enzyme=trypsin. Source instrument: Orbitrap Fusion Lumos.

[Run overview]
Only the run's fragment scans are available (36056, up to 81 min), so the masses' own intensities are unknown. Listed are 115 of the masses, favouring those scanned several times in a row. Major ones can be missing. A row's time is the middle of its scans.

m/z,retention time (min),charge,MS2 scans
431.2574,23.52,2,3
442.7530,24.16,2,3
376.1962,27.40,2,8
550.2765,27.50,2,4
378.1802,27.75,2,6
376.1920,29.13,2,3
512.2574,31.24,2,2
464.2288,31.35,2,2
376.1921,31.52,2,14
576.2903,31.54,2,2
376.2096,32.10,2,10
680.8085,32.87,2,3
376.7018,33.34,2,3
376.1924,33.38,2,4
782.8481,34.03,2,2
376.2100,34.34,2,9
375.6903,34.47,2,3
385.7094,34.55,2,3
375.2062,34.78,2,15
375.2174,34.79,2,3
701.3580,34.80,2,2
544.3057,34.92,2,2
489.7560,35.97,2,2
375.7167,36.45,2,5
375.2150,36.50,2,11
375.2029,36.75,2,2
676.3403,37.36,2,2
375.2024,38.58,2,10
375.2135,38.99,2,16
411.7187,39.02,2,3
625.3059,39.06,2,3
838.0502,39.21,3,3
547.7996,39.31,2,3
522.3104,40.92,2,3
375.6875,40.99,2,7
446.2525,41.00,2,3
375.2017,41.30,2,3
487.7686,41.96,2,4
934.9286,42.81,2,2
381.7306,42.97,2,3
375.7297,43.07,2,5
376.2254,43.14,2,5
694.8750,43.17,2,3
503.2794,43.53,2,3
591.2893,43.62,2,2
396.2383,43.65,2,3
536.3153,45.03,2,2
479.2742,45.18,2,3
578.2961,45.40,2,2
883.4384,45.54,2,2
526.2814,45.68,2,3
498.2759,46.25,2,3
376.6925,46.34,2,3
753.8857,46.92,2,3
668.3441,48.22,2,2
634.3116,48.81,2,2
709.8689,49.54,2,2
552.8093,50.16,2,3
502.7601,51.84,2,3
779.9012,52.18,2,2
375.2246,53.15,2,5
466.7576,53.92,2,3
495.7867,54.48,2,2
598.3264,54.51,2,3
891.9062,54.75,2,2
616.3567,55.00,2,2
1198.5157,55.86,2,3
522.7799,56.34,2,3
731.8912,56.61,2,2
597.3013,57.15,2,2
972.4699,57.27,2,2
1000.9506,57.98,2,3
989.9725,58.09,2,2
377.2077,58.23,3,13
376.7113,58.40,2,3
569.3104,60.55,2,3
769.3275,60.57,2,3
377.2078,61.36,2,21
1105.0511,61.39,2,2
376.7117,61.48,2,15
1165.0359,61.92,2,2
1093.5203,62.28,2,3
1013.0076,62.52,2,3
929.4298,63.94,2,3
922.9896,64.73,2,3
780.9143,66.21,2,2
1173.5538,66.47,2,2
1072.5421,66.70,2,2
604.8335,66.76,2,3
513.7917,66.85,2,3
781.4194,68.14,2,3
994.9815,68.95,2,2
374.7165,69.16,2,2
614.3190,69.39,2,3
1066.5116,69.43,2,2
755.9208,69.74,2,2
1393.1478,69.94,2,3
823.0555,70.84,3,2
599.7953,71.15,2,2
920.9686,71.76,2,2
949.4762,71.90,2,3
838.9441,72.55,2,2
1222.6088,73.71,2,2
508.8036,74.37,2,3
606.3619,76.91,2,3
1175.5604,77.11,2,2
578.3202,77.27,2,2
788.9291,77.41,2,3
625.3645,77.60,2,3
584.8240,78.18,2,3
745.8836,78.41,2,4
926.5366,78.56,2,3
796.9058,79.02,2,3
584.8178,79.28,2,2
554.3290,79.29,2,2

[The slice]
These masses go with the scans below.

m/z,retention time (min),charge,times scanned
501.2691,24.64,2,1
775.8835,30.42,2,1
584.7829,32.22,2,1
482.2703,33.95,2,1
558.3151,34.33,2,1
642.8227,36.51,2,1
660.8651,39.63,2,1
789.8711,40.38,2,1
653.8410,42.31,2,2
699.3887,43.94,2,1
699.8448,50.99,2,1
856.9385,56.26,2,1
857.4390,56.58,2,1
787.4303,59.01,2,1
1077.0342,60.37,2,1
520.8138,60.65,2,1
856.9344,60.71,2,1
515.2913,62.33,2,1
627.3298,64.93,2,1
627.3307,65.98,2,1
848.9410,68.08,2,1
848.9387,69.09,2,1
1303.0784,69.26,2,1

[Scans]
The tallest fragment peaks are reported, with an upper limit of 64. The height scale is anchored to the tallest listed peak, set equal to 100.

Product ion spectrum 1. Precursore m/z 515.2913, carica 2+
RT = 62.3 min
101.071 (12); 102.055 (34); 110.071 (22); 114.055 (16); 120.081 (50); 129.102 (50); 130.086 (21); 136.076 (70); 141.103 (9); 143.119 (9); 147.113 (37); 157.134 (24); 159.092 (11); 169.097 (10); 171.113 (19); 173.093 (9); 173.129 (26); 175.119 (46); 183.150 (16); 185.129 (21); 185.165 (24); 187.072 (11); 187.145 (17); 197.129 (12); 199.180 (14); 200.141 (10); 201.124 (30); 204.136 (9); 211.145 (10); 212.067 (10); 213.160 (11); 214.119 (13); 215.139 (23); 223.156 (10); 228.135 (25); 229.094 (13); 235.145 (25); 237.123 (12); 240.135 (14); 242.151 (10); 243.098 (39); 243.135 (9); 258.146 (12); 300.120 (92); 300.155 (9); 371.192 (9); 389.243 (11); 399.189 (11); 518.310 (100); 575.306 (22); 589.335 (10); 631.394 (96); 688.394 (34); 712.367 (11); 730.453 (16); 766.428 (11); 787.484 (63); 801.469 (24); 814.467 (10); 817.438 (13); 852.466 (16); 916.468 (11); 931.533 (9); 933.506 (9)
Top candidate: [Acetyl]-AEGVLPFVR - high
Marked peaks:
| m/z | ion |
|---|---|
| 102.055 | E immonium |
| 114.055 | b(1) |
| 120.081 | F immonium |
| 175.119 | y(1) |
| 243.098 | b(2) |
| 300.120 | b(3) |
| 371.192 | a(4) |
| 399.189 | b(4) |
| 518.310 | y(4) |
| 631.394 | y(5) |
| 787.484 | y(7) |

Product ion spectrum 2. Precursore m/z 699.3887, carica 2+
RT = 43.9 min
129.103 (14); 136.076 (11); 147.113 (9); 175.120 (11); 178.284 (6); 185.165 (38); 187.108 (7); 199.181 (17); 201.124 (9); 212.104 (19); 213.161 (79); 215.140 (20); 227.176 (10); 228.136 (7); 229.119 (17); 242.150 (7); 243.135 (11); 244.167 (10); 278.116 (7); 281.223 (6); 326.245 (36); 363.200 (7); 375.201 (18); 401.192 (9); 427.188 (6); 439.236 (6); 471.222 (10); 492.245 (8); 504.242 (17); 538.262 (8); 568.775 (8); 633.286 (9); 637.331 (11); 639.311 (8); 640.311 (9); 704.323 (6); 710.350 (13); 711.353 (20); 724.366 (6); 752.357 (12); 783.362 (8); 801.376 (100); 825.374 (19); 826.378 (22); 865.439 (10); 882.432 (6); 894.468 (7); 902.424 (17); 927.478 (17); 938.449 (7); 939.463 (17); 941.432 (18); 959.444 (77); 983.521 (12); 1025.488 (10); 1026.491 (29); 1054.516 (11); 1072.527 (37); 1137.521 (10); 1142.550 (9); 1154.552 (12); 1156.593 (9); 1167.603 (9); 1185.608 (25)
Top candidate: IVLLGTPAEEGGGGK - high
Marked peaks:
| m/z | ion |
|---|---|
| 129.103 | y(1)-H2O |
| 147.113 | y(1) |
| 185.165 | a(2) |
| 187.108 | y(2)-NH3 |
| 199.181 | internal-LL-CO |
| 213.161 | b(2) |
| 227.176 | internal-LL |
| 326.245 | b(3) |
| 375.201 | y(5) |
| 401.192 | y(9)²⁺ |
| 471.222 | y(11)-H2O²⁺ |
| 504.242 | y(6) |
| 633.286 | y(7) |
| 704.323 | y(8) |
| 783.362 | y(9)-H2O |
| 801.376 | y(9) |
| 902.424 | y(10) |
| 941.432 | y(11)-H2O |
| 959.444 | y(11) |
| 1054.516 | y(12)-H2O |
| 1072.527 | y(12) |
| 1167.603 | y(13)-H2O |
| 1185.608 | y(13) |

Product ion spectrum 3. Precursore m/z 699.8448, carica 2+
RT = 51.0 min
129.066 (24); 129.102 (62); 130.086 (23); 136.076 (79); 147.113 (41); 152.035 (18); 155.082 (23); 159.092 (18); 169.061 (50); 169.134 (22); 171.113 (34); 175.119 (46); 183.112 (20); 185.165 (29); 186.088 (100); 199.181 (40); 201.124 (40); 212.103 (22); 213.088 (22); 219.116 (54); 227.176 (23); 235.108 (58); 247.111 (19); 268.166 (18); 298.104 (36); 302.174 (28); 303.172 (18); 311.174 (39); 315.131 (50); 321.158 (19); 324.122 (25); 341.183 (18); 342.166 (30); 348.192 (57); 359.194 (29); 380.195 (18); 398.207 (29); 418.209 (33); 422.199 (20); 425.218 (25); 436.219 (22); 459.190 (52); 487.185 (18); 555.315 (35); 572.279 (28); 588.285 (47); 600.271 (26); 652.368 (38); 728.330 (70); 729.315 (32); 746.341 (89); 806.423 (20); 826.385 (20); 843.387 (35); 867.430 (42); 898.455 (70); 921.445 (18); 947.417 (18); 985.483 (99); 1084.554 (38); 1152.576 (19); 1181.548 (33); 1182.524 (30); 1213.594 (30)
Top candidate: GQEVSPNVYFMK - high
Marked peaks:
| m/z | ion |
|---|---|
| 129.102 | y(1)-H2O |
| 130.086 | y(1)-NH3 |
| 136.076 | Y immonium |
| 147.113 | y(1) |
| 169.061 | b(2)-NH3 |
| 186.088 | b(2) |
| 298.104 | b(3)-NH3 |
| 311.174 | internal-PNV |
| 315.131 | b(3) |
| 398.207 | internal-VSPN |
| 425.218 | y(3) |
| 588.285 | y(4) |
| 898.455 | y(7) |
| 985.483 | y(8) |
| 1084.554 | y(9) |
| 1213.594 | y(10) |

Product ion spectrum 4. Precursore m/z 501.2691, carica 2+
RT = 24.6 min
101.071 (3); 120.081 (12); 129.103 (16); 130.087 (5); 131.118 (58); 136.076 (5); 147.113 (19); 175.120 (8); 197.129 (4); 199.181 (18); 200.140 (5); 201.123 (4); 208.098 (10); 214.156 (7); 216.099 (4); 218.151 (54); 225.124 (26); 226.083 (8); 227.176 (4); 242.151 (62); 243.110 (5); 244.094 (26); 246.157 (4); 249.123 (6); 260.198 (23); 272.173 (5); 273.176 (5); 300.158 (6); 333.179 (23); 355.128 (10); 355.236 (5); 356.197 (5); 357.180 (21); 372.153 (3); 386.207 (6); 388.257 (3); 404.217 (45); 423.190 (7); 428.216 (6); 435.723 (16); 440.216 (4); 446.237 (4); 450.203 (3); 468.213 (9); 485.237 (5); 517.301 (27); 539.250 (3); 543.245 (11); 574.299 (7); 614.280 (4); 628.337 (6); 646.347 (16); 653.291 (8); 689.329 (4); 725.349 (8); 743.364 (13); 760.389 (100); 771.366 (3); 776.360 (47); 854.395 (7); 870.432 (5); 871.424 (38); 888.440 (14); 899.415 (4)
Top candidate: LQNELADAK - high
Marked peaks:
| m/z | ion |
|---|---|
| 101.071 | Q immonium |
| 129.103 | y(1)-H2O |
| 130.087 | y(1)-NH3 |
| 147.113 | y(1) |
| 200.140 | y(2)-H2O |
| 201.123 | y(2)-NH3 |
| 214.156 | a(2) |
| 216.099 | internal-NE-CO |
| 218.151 | y(2) |
| 225.124 | b(2)-NH3 |
| 226.083 | internal-NE-H2O |
| 242.151 | b(2) |
| 243.110 | internal-QN |
| 244.094 | internal-NE |
| 300.158 | internal-LAD |
| 333.179 | y(3) |
| 356.197 | b(3) |
| 357.180 | internal-NEL |
| 372.153 | internal-QNE |
| 386.207 | y(4)-H2O |
| 404.217 | y(4) |
| 428.216 | internal-NELA |
| 435.723 | y(8)-H2O²⁺ |
| 468.213 | b(4)-NH3 |
| 485.237 | b(4) |
| 517.301 | y(5) |
| 628.337 | y(6)-H2O |
| 646.347 | y(6) |
| 743.364 | y(7)-NH3 |
| 760.389 | y(7) |
| 870.432 | y(8)-H2O |
| 871.424 | y(8)-NH3 |
| 888.440 | y(8) |

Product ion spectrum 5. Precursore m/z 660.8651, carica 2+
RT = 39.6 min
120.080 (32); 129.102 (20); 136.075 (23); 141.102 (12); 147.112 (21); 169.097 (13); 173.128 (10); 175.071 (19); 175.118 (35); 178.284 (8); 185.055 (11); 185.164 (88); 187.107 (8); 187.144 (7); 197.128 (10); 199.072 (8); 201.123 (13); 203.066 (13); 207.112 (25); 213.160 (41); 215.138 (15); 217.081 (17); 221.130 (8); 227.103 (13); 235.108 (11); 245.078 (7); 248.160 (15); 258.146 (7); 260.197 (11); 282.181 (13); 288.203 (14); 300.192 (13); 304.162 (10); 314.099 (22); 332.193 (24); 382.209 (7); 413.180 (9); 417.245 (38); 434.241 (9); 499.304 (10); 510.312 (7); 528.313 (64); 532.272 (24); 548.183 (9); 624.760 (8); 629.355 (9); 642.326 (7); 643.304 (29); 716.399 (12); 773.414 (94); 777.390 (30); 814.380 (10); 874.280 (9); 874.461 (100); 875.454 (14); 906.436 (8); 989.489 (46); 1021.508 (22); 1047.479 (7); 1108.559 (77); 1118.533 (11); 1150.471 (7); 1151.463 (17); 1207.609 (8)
Top candidate: LVSFTGSTPVGQK - high
Marked peaks:
| m/z | ion |
|---|---|
| 120.080 | F immonium |
| 129.102 | y(1)-H2O |
| 147.112 | y(1) |
| 169.097 | internal-VS-H2O |
| 185.164 | a(2) |
| 187.107 | internal-VS |
| 197.128 | internal-PV |
| 207.112 | internal-SF-CO |
| 213.160 | b(2) |
| 235.108 | internal-SF |
| 258.146 | y(2)-NH3 |
| 282.181 | b(3)-H2O |
| 300.192 | b(3) |
| 332.193 | y(3) |
| 382.209 | internal-PVGQ |
| 528.313 | y(5) |
| 629.355 | y(6) |
| 716.399 | y(7) |
| 773.414 | y(8) |
| 874.461 | y(9) |
| 1108.559 | y(11) |

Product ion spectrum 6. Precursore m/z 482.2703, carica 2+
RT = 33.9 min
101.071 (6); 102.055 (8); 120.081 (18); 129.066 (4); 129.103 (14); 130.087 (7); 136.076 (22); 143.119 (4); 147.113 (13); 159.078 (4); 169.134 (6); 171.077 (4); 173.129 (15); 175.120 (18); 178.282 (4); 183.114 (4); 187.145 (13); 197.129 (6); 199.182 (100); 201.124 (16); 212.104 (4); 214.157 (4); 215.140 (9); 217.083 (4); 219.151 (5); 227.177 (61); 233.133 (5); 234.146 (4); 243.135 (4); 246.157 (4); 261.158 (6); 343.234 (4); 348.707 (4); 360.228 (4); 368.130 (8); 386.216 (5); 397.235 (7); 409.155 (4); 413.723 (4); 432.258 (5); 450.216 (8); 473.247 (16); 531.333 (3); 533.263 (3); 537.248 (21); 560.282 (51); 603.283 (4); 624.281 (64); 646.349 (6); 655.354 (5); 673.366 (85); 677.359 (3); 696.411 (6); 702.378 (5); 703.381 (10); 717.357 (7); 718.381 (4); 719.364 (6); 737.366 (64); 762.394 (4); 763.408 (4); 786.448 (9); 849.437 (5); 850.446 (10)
Top candidate: LLLSSGM[Oxidation]AR - high
Marked peaks:
| m/z | ion |
|---|---|
| 173.129 | internal-LS-CO |
| 175.120 | y(1) |
| 183.114 | internal-LS-H2O |
| 199.182 | a(2) |
| 201.124 | internal-LS |
| 227.177 | b(2) |
| 246.157 | y(2) |
| 386.216 | y(4)-CH4SO |
| 450.216 | y(4) |
| 473.247 | y(5)-CH4SO |
| 537.248 | y(5) |
| 560.282 | y(6)-CH4SO |
| 624.281 | y(6) |
| 673.366 | y(7)-CH4SO |
| 718.381 | b(7) |
| 737.366 | y(7) |
| 786.448 | y(8)-CH4SO |
| 850.446 | y(8) |

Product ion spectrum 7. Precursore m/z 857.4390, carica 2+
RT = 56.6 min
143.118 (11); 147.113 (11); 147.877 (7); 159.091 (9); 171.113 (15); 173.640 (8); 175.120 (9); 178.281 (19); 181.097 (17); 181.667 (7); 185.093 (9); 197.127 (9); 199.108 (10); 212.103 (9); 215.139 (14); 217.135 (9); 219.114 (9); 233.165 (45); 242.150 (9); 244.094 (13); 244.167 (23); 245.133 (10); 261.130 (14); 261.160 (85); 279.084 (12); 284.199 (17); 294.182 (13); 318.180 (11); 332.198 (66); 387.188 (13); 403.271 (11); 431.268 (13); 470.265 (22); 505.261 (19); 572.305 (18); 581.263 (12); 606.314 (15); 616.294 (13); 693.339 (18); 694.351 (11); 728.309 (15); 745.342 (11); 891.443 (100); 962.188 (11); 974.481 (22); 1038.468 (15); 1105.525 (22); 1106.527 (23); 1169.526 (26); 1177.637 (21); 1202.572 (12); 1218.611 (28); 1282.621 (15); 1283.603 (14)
Top candidate: LFAVLMM[Oxidation]PSTTTEQK selected as M+1 - fairly high
Marked peaks:
| m/z | ion |
|---|---|
| 143.118 | internal-AV-CO |
| 147.113 | y(1) |
| 171.113 | internal-AV |
| 185.093 | internal-PS |
| 219.114 | internal-FA |
| 233.165 | a(2) |
| 245.133 | internal-LM |
| 261.160 | b(2) |
| 279.084 | internal-MM[Oxidation] |
| 284.199 | internal-AVL |
| 318.180 | internal-FAV |
| 332.198 | b(3) |
| 387.188 | y(3)-NH3 |
| 403.271 | a(4) |
| 431.268 | b(4) |
| 505.261 | y(4) |
| 606.314 | y(5) |
| 891.443 | y(8) |
| 974.481 | y(9)-CH4SO |
| 1038.468 | y(9) |
| 1105.525 | y(10)-CH4SO |
| 1106.527 | y(10)-CH4SO iso1 |
| 1169.526 | y(10) |
| 1218.611 | y(11)-CH4SO |
| 1282.621 | y(11) |

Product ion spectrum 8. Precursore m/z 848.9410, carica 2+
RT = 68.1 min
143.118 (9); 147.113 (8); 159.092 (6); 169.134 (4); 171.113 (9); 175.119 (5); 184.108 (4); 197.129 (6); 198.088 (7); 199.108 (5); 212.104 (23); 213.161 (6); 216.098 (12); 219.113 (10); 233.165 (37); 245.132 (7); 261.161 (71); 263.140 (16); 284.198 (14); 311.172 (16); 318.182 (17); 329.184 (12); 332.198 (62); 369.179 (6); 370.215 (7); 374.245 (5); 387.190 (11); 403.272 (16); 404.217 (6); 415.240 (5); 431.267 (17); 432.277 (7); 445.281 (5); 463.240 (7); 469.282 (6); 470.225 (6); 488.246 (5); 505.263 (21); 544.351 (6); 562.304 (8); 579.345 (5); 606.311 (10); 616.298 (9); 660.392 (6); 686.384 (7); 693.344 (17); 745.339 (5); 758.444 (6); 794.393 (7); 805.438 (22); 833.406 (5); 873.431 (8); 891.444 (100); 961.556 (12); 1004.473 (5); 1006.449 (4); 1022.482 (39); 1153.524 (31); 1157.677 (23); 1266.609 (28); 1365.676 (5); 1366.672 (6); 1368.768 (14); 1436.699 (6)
Top candidate: LFAVLMMPSTTTEQK - high
Marked peaks:
| m/z | ion |
|---|---|
| 143.118 | internal-AV-CO |
| 147.113 | y(1) |
| 171.113 | internal-AV |
| 213.161 | internal-VL |
| 219.113 | internal-FA |
| 233.165 | a(2) |
| 245.132 | internal-LM |
| 261.161 | b(2) |
| 284.198 | internal-AVL |
| 318.182 | internal-FAV |
| 332.198 | b(3) |
| 387.190 | y(3)-NH3 |
| 403.272 | a(4) |
| 404.217 | y(3) |
| 415.240 | internal-AVLM |
| 431.267 | b(4) |
| 505.263 | y(4) |
| 544.351 | b(5) |
| 606.311 | y(5) |
| 794.393 | y(7) |
| 873.431 | y(8)-H2O |
| 891.444 | y(8) |
| 1004.473 | y(9)-H2O |
| 1022.482 | y(9) |
| 1153.524 | y(10) |
| 1266.609 | y(11) |
| 1365.676 | y(12) |
| 1366.672 | y(12) iso1 |

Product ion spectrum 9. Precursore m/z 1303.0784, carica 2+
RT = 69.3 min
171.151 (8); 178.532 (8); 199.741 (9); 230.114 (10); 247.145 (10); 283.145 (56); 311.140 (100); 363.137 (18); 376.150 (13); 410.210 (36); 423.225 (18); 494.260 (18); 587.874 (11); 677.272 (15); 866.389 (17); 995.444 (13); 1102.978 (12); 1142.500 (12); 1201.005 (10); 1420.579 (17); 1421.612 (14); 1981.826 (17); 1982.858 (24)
Top candidate: YFVVNPN[Deamidated]YSVDYFENEEAFEK selected as M+1 - medium; alternatively YFVVN[Deamidated]PNYSVDYFENEEAFEK selected as M+1 - very low
Marked peaks for the first candidate:
| m/z | ion |
|---|---|
| 247.145 | internal-FV |
| 283.145 | a(2) |
| 311.140 | b(2) |
| 376.150 | internal-PN[Deamidated]Y |
| 410.210 | b(3) |
| 423.225 | y(3) |
| 494.260 | y(4) |
| 866.389 | y(7) |
| 995.444 | y(8) |
| 1142.500 | y(9) |
| 1420.579 | y(11) |
| 1981.826 | b(16) |

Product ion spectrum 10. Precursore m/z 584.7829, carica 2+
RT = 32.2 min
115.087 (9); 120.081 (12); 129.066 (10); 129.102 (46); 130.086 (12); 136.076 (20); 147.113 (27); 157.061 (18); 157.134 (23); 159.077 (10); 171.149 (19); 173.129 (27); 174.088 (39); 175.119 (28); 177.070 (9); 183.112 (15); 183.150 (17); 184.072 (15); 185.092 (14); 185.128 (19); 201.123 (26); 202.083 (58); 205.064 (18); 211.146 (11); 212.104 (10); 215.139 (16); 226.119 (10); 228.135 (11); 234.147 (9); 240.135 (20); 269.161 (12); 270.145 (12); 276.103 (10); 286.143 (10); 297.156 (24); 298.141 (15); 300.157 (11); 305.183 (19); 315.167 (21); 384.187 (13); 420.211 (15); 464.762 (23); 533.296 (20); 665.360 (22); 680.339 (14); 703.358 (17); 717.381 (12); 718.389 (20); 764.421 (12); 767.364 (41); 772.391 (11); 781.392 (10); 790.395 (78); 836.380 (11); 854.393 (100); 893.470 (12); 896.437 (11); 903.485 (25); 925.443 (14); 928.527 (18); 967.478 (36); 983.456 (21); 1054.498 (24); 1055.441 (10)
Top candidate: NSLSSM[Oxidation]LDASK - high
Marked peaks:
| m/z | ion |
|---|---|
| 129.102 | y(1)-H2O |
| 130.086 | y(1)-NH3 |
| 147.113 | y(1) |
| 174.088 | a(2) |
| 184.072 | b(2)-H2O |
| 202.083 | b(2) |
| 234.147 | y(2) |
| 297.156 | b(3)-H2O |
| 298.141 | b(3)-NH3 |
| 300.157 | internal-LDA |
| 305.183 | y(3) |
| 315.167 | b(3) |
| 384.187 | y(7)²⁺ |
| 420.211 | y(4) |
| 533.296 | y(5) |
| 680.339 | y(6) |
| 767.364 | y(7) |
| 790.395 | y(8)-CH4SO |
| 836.380 | y(8)-H2O |
| 854.393 | y(8) |
| 903.485 | y(9)-CH4SO |
| 967.478 | y(9) |
| 1054.498 | y(10) |

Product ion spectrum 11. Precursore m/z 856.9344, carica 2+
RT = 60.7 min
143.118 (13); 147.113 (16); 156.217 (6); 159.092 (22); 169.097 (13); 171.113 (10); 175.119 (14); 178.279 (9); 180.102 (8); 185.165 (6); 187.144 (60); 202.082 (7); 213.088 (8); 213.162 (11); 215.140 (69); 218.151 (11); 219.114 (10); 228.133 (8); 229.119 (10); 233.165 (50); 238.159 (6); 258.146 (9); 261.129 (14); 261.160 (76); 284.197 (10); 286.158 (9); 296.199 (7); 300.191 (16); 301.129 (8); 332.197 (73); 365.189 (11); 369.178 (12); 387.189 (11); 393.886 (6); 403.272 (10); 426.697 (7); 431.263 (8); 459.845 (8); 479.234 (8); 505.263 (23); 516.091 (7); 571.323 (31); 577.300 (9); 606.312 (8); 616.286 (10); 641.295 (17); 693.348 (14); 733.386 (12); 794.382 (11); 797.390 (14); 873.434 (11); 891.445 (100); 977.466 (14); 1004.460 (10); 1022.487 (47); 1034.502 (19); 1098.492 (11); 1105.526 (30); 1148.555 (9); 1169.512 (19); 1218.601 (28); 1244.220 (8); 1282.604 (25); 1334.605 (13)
Relative to scan 8, the neutral mass is about 15.99 Da heavier. Recurring here: that scan's b(2), b(3), b(4), y(1), y(4), y(5), y(8) and y(9). Shifted by that mass: that scan's y(10) to 1169.512, y(11) to 1282.604.
Top candidate: LFAVLM[Oxidation]MPSTTTEQK - high
Marked peaks:
| m/z | ion |
|---|---|
| 143.118 | internal-AV-CO |
| 147.113 | y(1) |
| 171.113 | internal-AV |
| 185.165 | internal-VL-CO |
| 213.162 | internal-VL |
| 219.114 | internal-FA |
| 233.165 | a(2) |
| 258.146 | y(2)-NH3 |
| 261.129 | internal-LM[Oxidation] |
| 261.160 | b(2) |
| 284.197 | internal-AVL |
| 332.197 | b(3) |
| 387.189 | y(3)-NH3 |
| 403.272 | a(4) |
| 431.263 | b(4) |
| 505.263 | y(4) |
| 606.312 | y(5) |
| 873.434 | y(8)-H2O |
| 891.445 | y(8) |
| 1022.487 | y(9) |
| 1105.526 | y(10)-CH4SO |
| 1169.512 | y(10) |
| 1282.604 | y(11) |
Probably co-isolated: TIVWNGPM[Oxidation]GVFEM[Oxidation]AK/2 at m/z 856.41, with b(2) 215.140, y(2) 218.151, y(3) 365.189, y(5) 641.295, y(7) 797.390, y(10) 1098.492, b(11) 1218.601

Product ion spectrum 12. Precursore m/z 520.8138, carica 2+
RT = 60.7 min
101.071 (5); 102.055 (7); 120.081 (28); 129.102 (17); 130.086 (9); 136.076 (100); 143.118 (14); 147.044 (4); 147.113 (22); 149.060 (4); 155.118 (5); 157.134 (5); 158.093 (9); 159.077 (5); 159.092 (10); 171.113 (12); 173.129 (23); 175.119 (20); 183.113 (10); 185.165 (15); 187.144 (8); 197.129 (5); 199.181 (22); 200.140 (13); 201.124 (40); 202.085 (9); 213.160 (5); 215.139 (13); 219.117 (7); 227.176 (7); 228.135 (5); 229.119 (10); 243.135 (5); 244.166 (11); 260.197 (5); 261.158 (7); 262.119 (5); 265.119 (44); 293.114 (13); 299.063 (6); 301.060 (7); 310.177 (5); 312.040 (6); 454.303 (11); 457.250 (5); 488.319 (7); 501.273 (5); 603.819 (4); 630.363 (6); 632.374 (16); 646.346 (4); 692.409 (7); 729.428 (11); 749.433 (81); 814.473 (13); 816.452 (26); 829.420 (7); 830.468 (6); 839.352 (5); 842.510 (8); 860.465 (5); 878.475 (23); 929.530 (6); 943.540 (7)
Top candidate: no peptide assigned

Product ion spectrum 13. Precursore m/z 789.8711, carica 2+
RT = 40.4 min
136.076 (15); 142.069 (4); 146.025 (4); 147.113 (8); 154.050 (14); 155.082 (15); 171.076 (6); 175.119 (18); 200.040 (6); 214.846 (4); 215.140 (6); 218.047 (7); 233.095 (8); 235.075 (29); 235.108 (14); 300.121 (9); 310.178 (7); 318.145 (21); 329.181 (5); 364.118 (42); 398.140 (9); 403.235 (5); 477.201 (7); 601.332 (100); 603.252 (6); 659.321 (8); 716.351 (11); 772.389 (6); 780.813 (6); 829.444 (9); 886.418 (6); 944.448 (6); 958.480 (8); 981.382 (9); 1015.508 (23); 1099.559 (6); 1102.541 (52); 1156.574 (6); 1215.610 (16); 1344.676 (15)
Top candidate: SM[Oxidation]ELSGEIDPETVR - high
Marked peaks:
| m/z | ion |
|---|---|
| 171.076 | b(2)-CH4SO |
| 175.119 | y(1) |
| 235.075 | b(2) |
| 300.121 | b(3)-CH4SO |
| 364.118 | b(3) |
| 477.201 | b(4) |
| 601.332 | y(5) |
| 603.252 | b(6)-H2O |
| 829.444 | y(7) |
| 958.480 | y(8) |
| 1015.508 | y(9) |
| 1102.541 | y(10) |
| 1344.676 | y(12) |

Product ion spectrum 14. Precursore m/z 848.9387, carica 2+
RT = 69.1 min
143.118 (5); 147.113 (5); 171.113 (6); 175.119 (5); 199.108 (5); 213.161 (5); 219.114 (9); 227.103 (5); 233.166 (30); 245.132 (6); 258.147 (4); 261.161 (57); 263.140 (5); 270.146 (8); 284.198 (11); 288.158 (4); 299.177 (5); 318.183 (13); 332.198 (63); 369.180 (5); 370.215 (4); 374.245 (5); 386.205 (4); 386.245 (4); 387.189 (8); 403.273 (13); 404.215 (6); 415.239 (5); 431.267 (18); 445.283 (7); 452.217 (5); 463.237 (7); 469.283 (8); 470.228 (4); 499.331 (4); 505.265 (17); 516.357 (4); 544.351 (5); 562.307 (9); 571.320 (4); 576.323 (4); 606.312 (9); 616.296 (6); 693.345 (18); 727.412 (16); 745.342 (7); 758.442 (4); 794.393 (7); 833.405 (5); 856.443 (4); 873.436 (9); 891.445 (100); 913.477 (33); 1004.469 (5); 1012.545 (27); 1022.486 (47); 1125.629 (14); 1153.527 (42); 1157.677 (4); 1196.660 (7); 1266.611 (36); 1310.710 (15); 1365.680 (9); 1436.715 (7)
Same precursor as scan 8. Shared peaks include that scan's y(4), y(5), y(7), y(8), y(9), y(10), y(11) and y(12).
Top candidate: LFAVLMMPSTTTEQK - high
Marked peaks:
| m/z | ion |
|---|---|
| 143.118 | internal-AV-CO |
| 147.113 | y(1) |
| 171.113 | internal-AV |
| 213.161 | internal-VL |
| 219.114 | internal-FA |
| 233.166 | a(2) |
| 245.132 | internal-LM |
| 258.147 | y(2)-NH3 |
| 261.161 | b(2) |
| 284.198 | internal-AVL |
| 318.183 | internal-FAV |
| 332.198 | b(3) |
| 386.205 | y(3)-H2O |
| 387.189 | y(3)-NH3 |
| 403.273 | a(4) |
| 404.215 | y(3) |
| 415.239 | internal-AVLM |
| 431.267 | b(4) |
| 505.265 | y(4) |
| 516.357 | a(5) |
| 544.351 | b(5) |
| 606.312 | y(5) |
| 794.393 | y(7) |
| 873.436 | y(8)-H2O |
| 891.445 | y(8) |
| 1004.469 | y(9)-H2O |
| 1022.486 | y(9) |
| 1153.527 | y(10) |
| 1266.611 | y(11) |
| 1365.680 | y(12) |
| 1436.715 | y(13) |

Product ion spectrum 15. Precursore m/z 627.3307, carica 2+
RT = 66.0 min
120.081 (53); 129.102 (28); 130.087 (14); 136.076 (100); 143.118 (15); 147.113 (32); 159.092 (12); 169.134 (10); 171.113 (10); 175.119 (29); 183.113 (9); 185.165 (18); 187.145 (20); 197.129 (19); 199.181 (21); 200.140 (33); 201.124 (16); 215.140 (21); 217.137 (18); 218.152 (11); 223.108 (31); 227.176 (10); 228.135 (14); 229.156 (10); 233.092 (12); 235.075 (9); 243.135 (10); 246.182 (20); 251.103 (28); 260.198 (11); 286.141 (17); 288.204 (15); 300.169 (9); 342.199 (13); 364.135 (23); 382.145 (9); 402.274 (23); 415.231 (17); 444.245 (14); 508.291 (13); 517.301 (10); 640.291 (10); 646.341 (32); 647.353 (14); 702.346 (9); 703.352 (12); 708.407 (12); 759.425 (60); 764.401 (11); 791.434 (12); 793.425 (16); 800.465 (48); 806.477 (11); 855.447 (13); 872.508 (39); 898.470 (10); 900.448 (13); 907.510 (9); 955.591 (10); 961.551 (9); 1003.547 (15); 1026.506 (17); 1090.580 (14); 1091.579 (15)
Top candidate: YAM[Oxidation]LIEDGVVK - high
Marked peaks:
| m/z | ion |
|---|---|
| 129.102 | y(1)-H2O |
| 130.087 | y(1)-NH3 |
| 136.076 | Y immonium |
| 147.113 | y(1) |
| 229.156 | y(2)-NH3 |
| 246.182 | y(2) |
| 364.135 | b(3)-H2O |
| 382.145 | b(3) |
| 402.274 | y(4) |
| 517.301 | y(5) |
| 646.341 | y(6) |
| 759.425 | y(7) |
| 872.508 | y(8) |
| 1090.580 | y(10) |
| 1091.579 | y(10) iso1 |

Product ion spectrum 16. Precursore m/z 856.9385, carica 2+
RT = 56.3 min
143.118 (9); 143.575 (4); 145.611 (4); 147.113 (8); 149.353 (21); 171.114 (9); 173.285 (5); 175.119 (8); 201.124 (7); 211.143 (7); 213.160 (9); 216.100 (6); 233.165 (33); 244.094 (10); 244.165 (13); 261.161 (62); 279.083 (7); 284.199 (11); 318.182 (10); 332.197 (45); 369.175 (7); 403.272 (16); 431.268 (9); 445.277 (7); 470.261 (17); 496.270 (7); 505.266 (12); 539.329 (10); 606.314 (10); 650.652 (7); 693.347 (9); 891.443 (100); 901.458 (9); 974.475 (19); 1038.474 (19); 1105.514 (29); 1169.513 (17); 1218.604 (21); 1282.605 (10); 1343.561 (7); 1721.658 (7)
Same precursor as scan 11, but 4 min earlier. A modification may sit on another residue here, which would move the fragments between the two sites. The peaks in common include scan 11's b(3), b(4), y(1), y(4), y(5), y(8), y(10) and y(11).
Top candidate: LFAVLMM[Oxidation]PSTTTEQK - fairly high
Marked peaks:
| m/z | ion |
|---|---|
| 143.118 | internal-AV-CO |
| 147.113 | y(1) |
| 171.114 | internal-AV |
| 213.160 | internal-VL |
| 233.165 | a(2) |
| 261.161 | b(2) |
| 279.083 | internal-MM[Oxidation] |
| 284.199 | internal-AVL |
| 318.182 | internal-FAV |
| 332.197 | b(3) |
| 403.272 | a(4) |
| 431.268 | b(4) |
| 505.266 | y(4) |
| 606.314 | y(5) |
| 891.443 | y(8) |
| 901.458 | b(8)-H2O |
| 974.475 | y(9)-CH4SO |
| 1038.474 | y(9) |
| 1169.513 | y(10) |
| 1218.604 | y(11)-CH4SO |
| 1282.605 | y(11) |

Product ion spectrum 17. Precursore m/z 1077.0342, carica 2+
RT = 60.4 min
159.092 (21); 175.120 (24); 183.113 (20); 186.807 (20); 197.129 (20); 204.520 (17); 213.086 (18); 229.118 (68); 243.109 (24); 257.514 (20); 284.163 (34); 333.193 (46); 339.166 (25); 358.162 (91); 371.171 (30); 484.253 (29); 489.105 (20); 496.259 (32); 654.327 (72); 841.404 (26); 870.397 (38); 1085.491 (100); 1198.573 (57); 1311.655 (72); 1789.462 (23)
Top candidate: IDELNQQLISQTDGTYWK selected as M+1 - fairly high
Marked peaks:
| m/z | ion |
|---|---|
| 159.092 | W immonium |
| 229.118 | b(2) |
| 243.109 | internal-NQ |
| 333.193 | y(2) |
| 358.162 | b(3) |
| 371.171 | internal-NQQ |
| 484.253 | internal-LNQQ |
| 496.259 | y(3) |
| 654.327 | y(5) |
| 841.404 | b(7) |
| 870.397 | y(7) |
| 1085.491 | y(9) |
| 1198.573 | y(10) |
| 1311.655 | y(11) |

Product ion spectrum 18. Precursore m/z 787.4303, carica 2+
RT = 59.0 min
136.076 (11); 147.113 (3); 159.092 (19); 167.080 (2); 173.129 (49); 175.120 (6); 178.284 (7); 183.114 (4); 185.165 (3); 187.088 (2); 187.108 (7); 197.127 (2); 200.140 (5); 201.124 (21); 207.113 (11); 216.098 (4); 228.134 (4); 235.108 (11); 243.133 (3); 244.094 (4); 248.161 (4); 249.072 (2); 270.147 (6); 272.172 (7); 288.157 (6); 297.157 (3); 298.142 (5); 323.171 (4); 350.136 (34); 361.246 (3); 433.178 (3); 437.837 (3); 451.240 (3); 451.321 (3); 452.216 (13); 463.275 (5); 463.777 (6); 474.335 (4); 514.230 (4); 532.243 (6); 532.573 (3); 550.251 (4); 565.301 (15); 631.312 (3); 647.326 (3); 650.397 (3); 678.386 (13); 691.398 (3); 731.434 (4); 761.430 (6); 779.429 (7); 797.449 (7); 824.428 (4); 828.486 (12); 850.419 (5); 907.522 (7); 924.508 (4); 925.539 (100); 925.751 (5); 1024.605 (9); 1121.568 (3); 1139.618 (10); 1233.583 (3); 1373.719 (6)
Top candidate: TVSFDVPPQEILTK - high
Marked peaks:
| m/z | ion |
|---|---|
| 147.113 | y(1) |
| 173.129 | a(2) |
| 183.114 | b(2)-H2O |
| 187.108 | internal-VS |
| 197.127 | internal-VP |
| 201.124 | b(2) |
| 207.113 | internal-SF-CO |
| 235.108 | internal-SF |
| 243.133 | internal-EI |
| 248.161 | y(2) |
| 270.147 | b(3)-H2O |
| 288.157 | b(3) |
| 323.171 | internal-PPQ |
| 350.136 | internal-SFD |
| 361.246 | y(3) |
| 452.216 | internal-PPQE |
| 463.275 | y(8)²⁺ |
| 474.335 | y(4) |
| 532.243 | b(5)-H2O |
| 550.251 | b(5) |
| 565.301 | internal-PPQEI |
| 631.312 | b(6)-H2O |
| 678.386 | internal-PPQEIL |
| 731.434 | y(6) |
| 828.486 | y(7) |
| 907.522 | y(8)-H2O |
| 925.539 | y(8) |
| 1024.605 | y(9) |
| 1139.618 | y(10) |
| 1373.719 | y(12) |

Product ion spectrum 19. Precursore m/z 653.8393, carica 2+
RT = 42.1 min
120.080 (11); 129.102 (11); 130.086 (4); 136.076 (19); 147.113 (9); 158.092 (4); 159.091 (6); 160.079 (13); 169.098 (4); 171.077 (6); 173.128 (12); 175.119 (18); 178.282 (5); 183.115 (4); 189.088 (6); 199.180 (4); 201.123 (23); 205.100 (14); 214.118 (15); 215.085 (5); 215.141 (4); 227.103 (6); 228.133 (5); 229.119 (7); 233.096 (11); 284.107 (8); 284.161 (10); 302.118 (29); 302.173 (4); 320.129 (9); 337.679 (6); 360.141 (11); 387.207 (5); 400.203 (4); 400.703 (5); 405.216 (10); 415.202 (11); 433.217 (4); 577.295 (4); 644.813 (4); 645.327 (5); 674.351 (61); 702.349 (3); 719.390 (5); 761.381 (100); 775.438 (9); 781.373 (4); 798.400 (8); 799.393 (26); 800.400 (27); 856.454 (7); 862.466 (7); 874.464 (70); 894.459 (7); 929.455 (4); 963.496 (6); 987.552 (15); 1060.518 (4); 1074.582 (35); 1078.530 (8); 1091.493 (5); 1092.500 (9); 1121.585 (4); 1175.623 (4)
Top candidate: MTSLLSPTATER - high
Marked peaks:
| m/z | ion |
|---|---|
| 158.092 | y(1)-NH3 |
| 171.077 | internal-TS-H2O |
| 173.128 | internal-SL-CO |
| 175.119 | y(1) |
| 183.115 | internal-SL-H2O |
| 189.088 | internal-TS |
| 201.123 | internal-SL |
| 205.100 | a(2) |
| 215.085 | b(2)-H2O |
| 233.096 | b(2) |
| 284.161 | internal-TSL-H2O |
| 302.118 | b(3)-H2O |
| 302.173 | internal-TSL |
| 320.129 | b(3) |
| 337.679 | y(6)²⁺ |
| 405.216 | y(3) |
| 415.202 | b(4)-H2O |
| 433.217 | b(4) |
| 577.295 | y(5) |
| 645.327 | p-NH3²⁺ |
| 674.351 | y(6) |
| 761.381 | y(7) |
| 856.454 | y(8)-H2O |
| 874.464 | y(8) |
| 987.552 | y(9) |
| 1074.582 | y(10) |
| 1175.623 | y(11) |

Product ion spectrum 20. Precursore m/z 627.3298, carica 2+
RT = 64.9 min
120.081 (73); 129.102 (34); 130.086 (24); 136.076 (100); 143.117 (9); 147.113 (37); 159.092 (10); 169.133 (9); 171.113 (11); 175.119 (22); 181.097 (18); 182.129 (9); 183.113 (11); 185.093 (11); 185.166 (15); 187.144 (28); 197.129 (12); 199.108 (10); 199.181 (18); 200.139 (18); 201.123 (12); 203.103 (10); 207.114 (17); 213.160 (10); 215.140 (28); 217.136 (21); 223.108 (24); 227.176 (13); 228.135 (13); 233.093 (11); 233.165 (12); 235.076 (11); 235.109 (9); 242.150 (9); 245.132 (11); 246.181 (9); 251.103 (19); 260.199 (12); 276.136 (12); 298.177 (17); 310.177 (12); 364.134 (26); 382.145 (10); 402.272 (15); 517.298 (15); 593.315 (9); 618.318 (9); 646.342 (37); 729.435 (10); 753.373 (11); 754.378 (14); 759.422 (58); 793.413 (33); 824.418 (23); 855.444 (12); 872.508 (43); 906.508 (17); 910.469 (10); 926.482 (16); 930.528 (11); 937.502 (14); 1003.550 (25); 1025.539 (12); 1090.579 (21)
Same precursor as scan 15. Shared peaks include scan 15's y(1), y(2), y(4), y(5), y(6), y(7), y(8) and y(10).
Top candidate: YAM[Oxidation]LIEDGVVK - high
Marked peaks:
| m/z | ion |
|---|---|
| 129.102 | y(1)-H2O |
| 130.086 | y(1)-NH3 |
| 136.076 | Y immonium |
| 147.113 | y(1) |
| 207.114 | a(2) |
| 235.109 | b(2) |
| 246.181 | y(2) |
| 364.134 | b(3)-H2O |
| 382.145 | b(3) |
| 402.272 | y(4) |
| 517.298 | y(5) |
| 618.318 | p-H2O²⁺ |
| 646.342 | y(6) |
| 759.422 | y(7) |
| 872.508 | y(8) |
| 1090.579 | y(10) |

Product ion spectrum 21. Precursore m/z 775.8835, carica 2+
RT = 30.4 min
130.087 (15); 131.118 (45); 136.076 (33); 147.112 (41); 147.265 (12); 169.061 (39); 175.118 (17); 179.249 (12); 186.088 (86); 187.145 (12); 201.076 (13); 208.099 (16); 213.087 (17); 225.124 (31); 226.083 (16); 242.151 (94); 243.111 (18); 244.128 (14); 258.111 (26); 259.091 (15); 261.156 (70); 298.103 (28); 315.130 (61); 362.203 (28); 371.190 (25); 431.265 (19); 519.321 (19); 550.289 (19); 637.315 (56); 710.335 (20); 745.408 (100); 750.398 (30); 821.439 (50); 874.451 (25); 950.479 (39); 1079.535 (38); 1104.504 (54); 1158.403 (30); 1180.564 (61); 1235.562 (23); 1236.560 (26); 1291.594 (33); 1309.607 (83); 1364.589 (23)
Top candidate: LQETEEALSSTSQK - high
Marked peaks:
| m/z | ion |
|---|---|
| 130.087 | y(1)-NH3 |
| 147.112 | y(1) |
| 225.124 | b(2)-NH3 |
| 242.151 | b(2) |
| 258.111 | internal-QE |
| 259.091 | internal-EE |
| 362.203 | y(3) |
| 371.190 | b(3) |
| 550.289 | y(5) |
| 637.315 | y(6) |
| 710.335 | y(13)-H2O²⁺ |
| 750.398 | y(7) |
| 821.439 | y(8) |
| 950.479 | y(9) |
| 1079.535 | y(10) |
| 1180.564 | y(11) |
| 1291.594 | y(12)-H2O |
| 1309.607 | y(12) |

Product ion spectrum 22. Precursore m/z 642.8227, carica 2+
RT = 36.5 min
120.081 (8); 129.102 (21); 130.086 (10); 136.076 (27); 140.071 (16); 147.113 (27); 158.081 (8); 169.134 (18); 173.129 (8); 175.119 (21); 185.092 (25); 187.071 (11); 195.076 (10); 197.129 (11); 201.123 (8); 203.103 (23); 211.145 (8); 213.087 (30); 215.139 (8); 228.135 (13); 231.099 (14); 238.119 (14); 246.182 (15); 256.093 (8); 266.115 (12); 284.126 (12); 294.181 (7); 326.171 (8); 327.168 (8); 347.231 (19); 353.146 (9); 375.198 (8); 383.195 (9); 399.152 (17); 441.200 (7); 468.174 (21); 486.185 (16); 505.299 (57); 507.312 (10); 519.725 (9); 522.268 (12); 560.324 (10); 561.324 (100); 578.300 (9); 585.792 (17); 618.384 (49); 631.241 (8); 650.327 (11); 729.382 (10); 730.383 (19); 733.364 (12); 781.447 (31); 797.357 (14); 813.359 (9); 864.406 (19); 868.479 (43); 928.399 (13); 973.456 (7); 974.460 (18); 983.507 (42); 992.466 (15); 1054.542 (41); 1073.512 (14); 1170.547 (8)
Top candidate: ETADSYLGTTVK - high
Marked peaks:
| m/z | ion |
|---|---|
| 129.102 | y(1)-H2O |
| 130.086 | y(1)-NH3 |
| 136.076 | Y immonium |
| 147.113 | y(1) |
| 173.129 | internal-TV-CO |
| 187.071 | internal-AD |
| 201.123 | internal-TV |
| 203.103 | a(2) |
| 213.087 | b(2)-H2O |
| 231.099 | b(2) |
| 246.182 | y(2) |
| 284.126 | b(3)-H2O |
| 347.231 | y(3) |
| 399.152 | b(4)-H2O |
| 486.185 | b(5)-H2O |
| 505.299 | y(5) |
| 578.300 | y(11)²⁺ |
| 618.384 | y(6) |
| 781.447 | y(7) |
| 868.479 | y(8) |
| 983.507 | y(9) |
| 1054.542 | y(10) |

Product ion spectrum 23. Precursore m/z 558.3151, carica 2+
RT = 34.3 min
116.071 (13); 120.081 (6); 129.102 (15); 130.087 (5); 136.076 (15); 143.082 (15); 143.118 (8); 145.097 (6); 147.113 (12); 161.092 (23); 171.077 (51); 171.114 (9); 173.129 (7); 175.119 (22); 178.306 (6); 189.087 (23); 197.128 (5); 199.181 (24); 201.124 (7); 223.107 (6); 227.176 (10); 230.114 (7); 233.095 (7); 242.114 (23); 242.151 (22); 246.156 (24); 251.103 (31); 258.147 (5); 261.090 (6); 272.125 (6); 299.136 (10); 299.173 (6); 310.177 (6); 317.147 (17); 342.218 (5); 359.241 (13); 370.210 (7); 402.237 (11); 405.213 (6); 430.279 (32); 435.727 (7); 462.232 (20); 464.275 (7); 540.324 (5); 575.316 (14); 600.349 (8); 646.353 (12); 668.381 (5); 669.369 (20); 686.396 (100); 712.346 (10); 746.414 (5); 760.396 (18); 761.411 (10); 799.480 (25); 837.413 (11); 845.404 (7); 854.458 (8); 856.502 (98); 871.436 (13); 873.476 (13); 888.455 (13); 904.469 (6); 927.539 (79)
Top candidate: STAGLQQAIAR - high
Marked peaks:
| m/z | ion |
|---|---|
| 143.118 | internal-GL-CO |
| 161.092 | a(2) |
| 171.077 | b(2)-H2O |
| 171.114 | internal-GL |
| 175.119 | y(1) |
| 189.087 | b(2) |
| 230.114 | internal-TAG |
| 242.114 | b(3)-H2O |
| 242.151 | internal-LQ |
| 246.156 | y(2) |
| 299.136 | b(4)-H2O |
| 299.173 | internal-GLQ |
| 317.147 | b(4) |
| 342.218 | y(3)-NH3 |
| 359.241 | y(3) |
| 370.210 | internal-LQQ |
| 430.279 | y(4) |
| 464.275 | y(9)²⁺ |
| 669.369 | y(6)-NH3 |
| 686.396 | y(6) |
| 799.480 | y(7) |
| 856.502 | y(8) |
| 927.539 | y(9) |
Probably co-isolated: LLQNALGGNSK/2 at m/z 557.82, with y(1) 147.113, b(2) 227.176, y(4) 405.213, y(5) 462.232, y(6) 575.316, y(7) 646.353, y(8) 760.396, y(9) 888.455

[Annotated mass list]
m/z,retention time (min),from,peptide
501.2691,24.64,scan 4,LQNELADAK
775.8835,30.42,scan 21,LQETEEALSSTSQK
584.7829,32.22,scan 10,NSLSSM[Oxidation]LDASK
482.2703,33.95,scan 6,LLLSSGM[Oxidation]AR
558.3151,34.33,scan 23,STAGLQQAIAR
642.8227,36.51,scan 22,ETADSYLGTTVK
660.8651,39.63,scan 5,LVSFTGSTPVGQK
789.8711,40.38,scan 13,SM[Oxidation]ELSGEIDPETVR
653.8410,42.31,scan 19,MTSLLSPTATER
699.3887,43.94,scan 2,IVLLGTPAEEGGGGK
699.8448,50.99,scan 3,GQEVSPNVYFMK
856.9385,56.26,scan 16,LFAVLMM[Oxidation]PSTTTEQK
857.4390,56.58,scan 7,LFAVLMM[Oxidation]PSTTTEQK selected as M+1
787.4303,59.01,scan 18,TVSFDVPPQEILTK
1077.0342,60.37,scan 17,IDELNQQLISQTDGTYWK selected as M+1
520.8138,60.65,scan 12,unknown
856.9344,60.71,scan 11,LFAVLM[Oxidation]MPSTTTEQK
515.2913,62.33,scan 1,[Acetyl]-AEGVLPFVR
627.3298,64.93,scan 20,YAM[Oxidation]LIEDGVVK
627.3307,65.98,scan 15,YAM[Oxidation]LIEDGVVK
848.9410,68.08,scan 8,LFAVLMMPSTTTEQK
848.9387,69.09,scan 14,LFAVLMMPSTTTEQK
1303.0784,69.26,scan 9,YFVVNPN[Deamidated]YSVDYFENEEAFEK selected as M+1 (uncertain)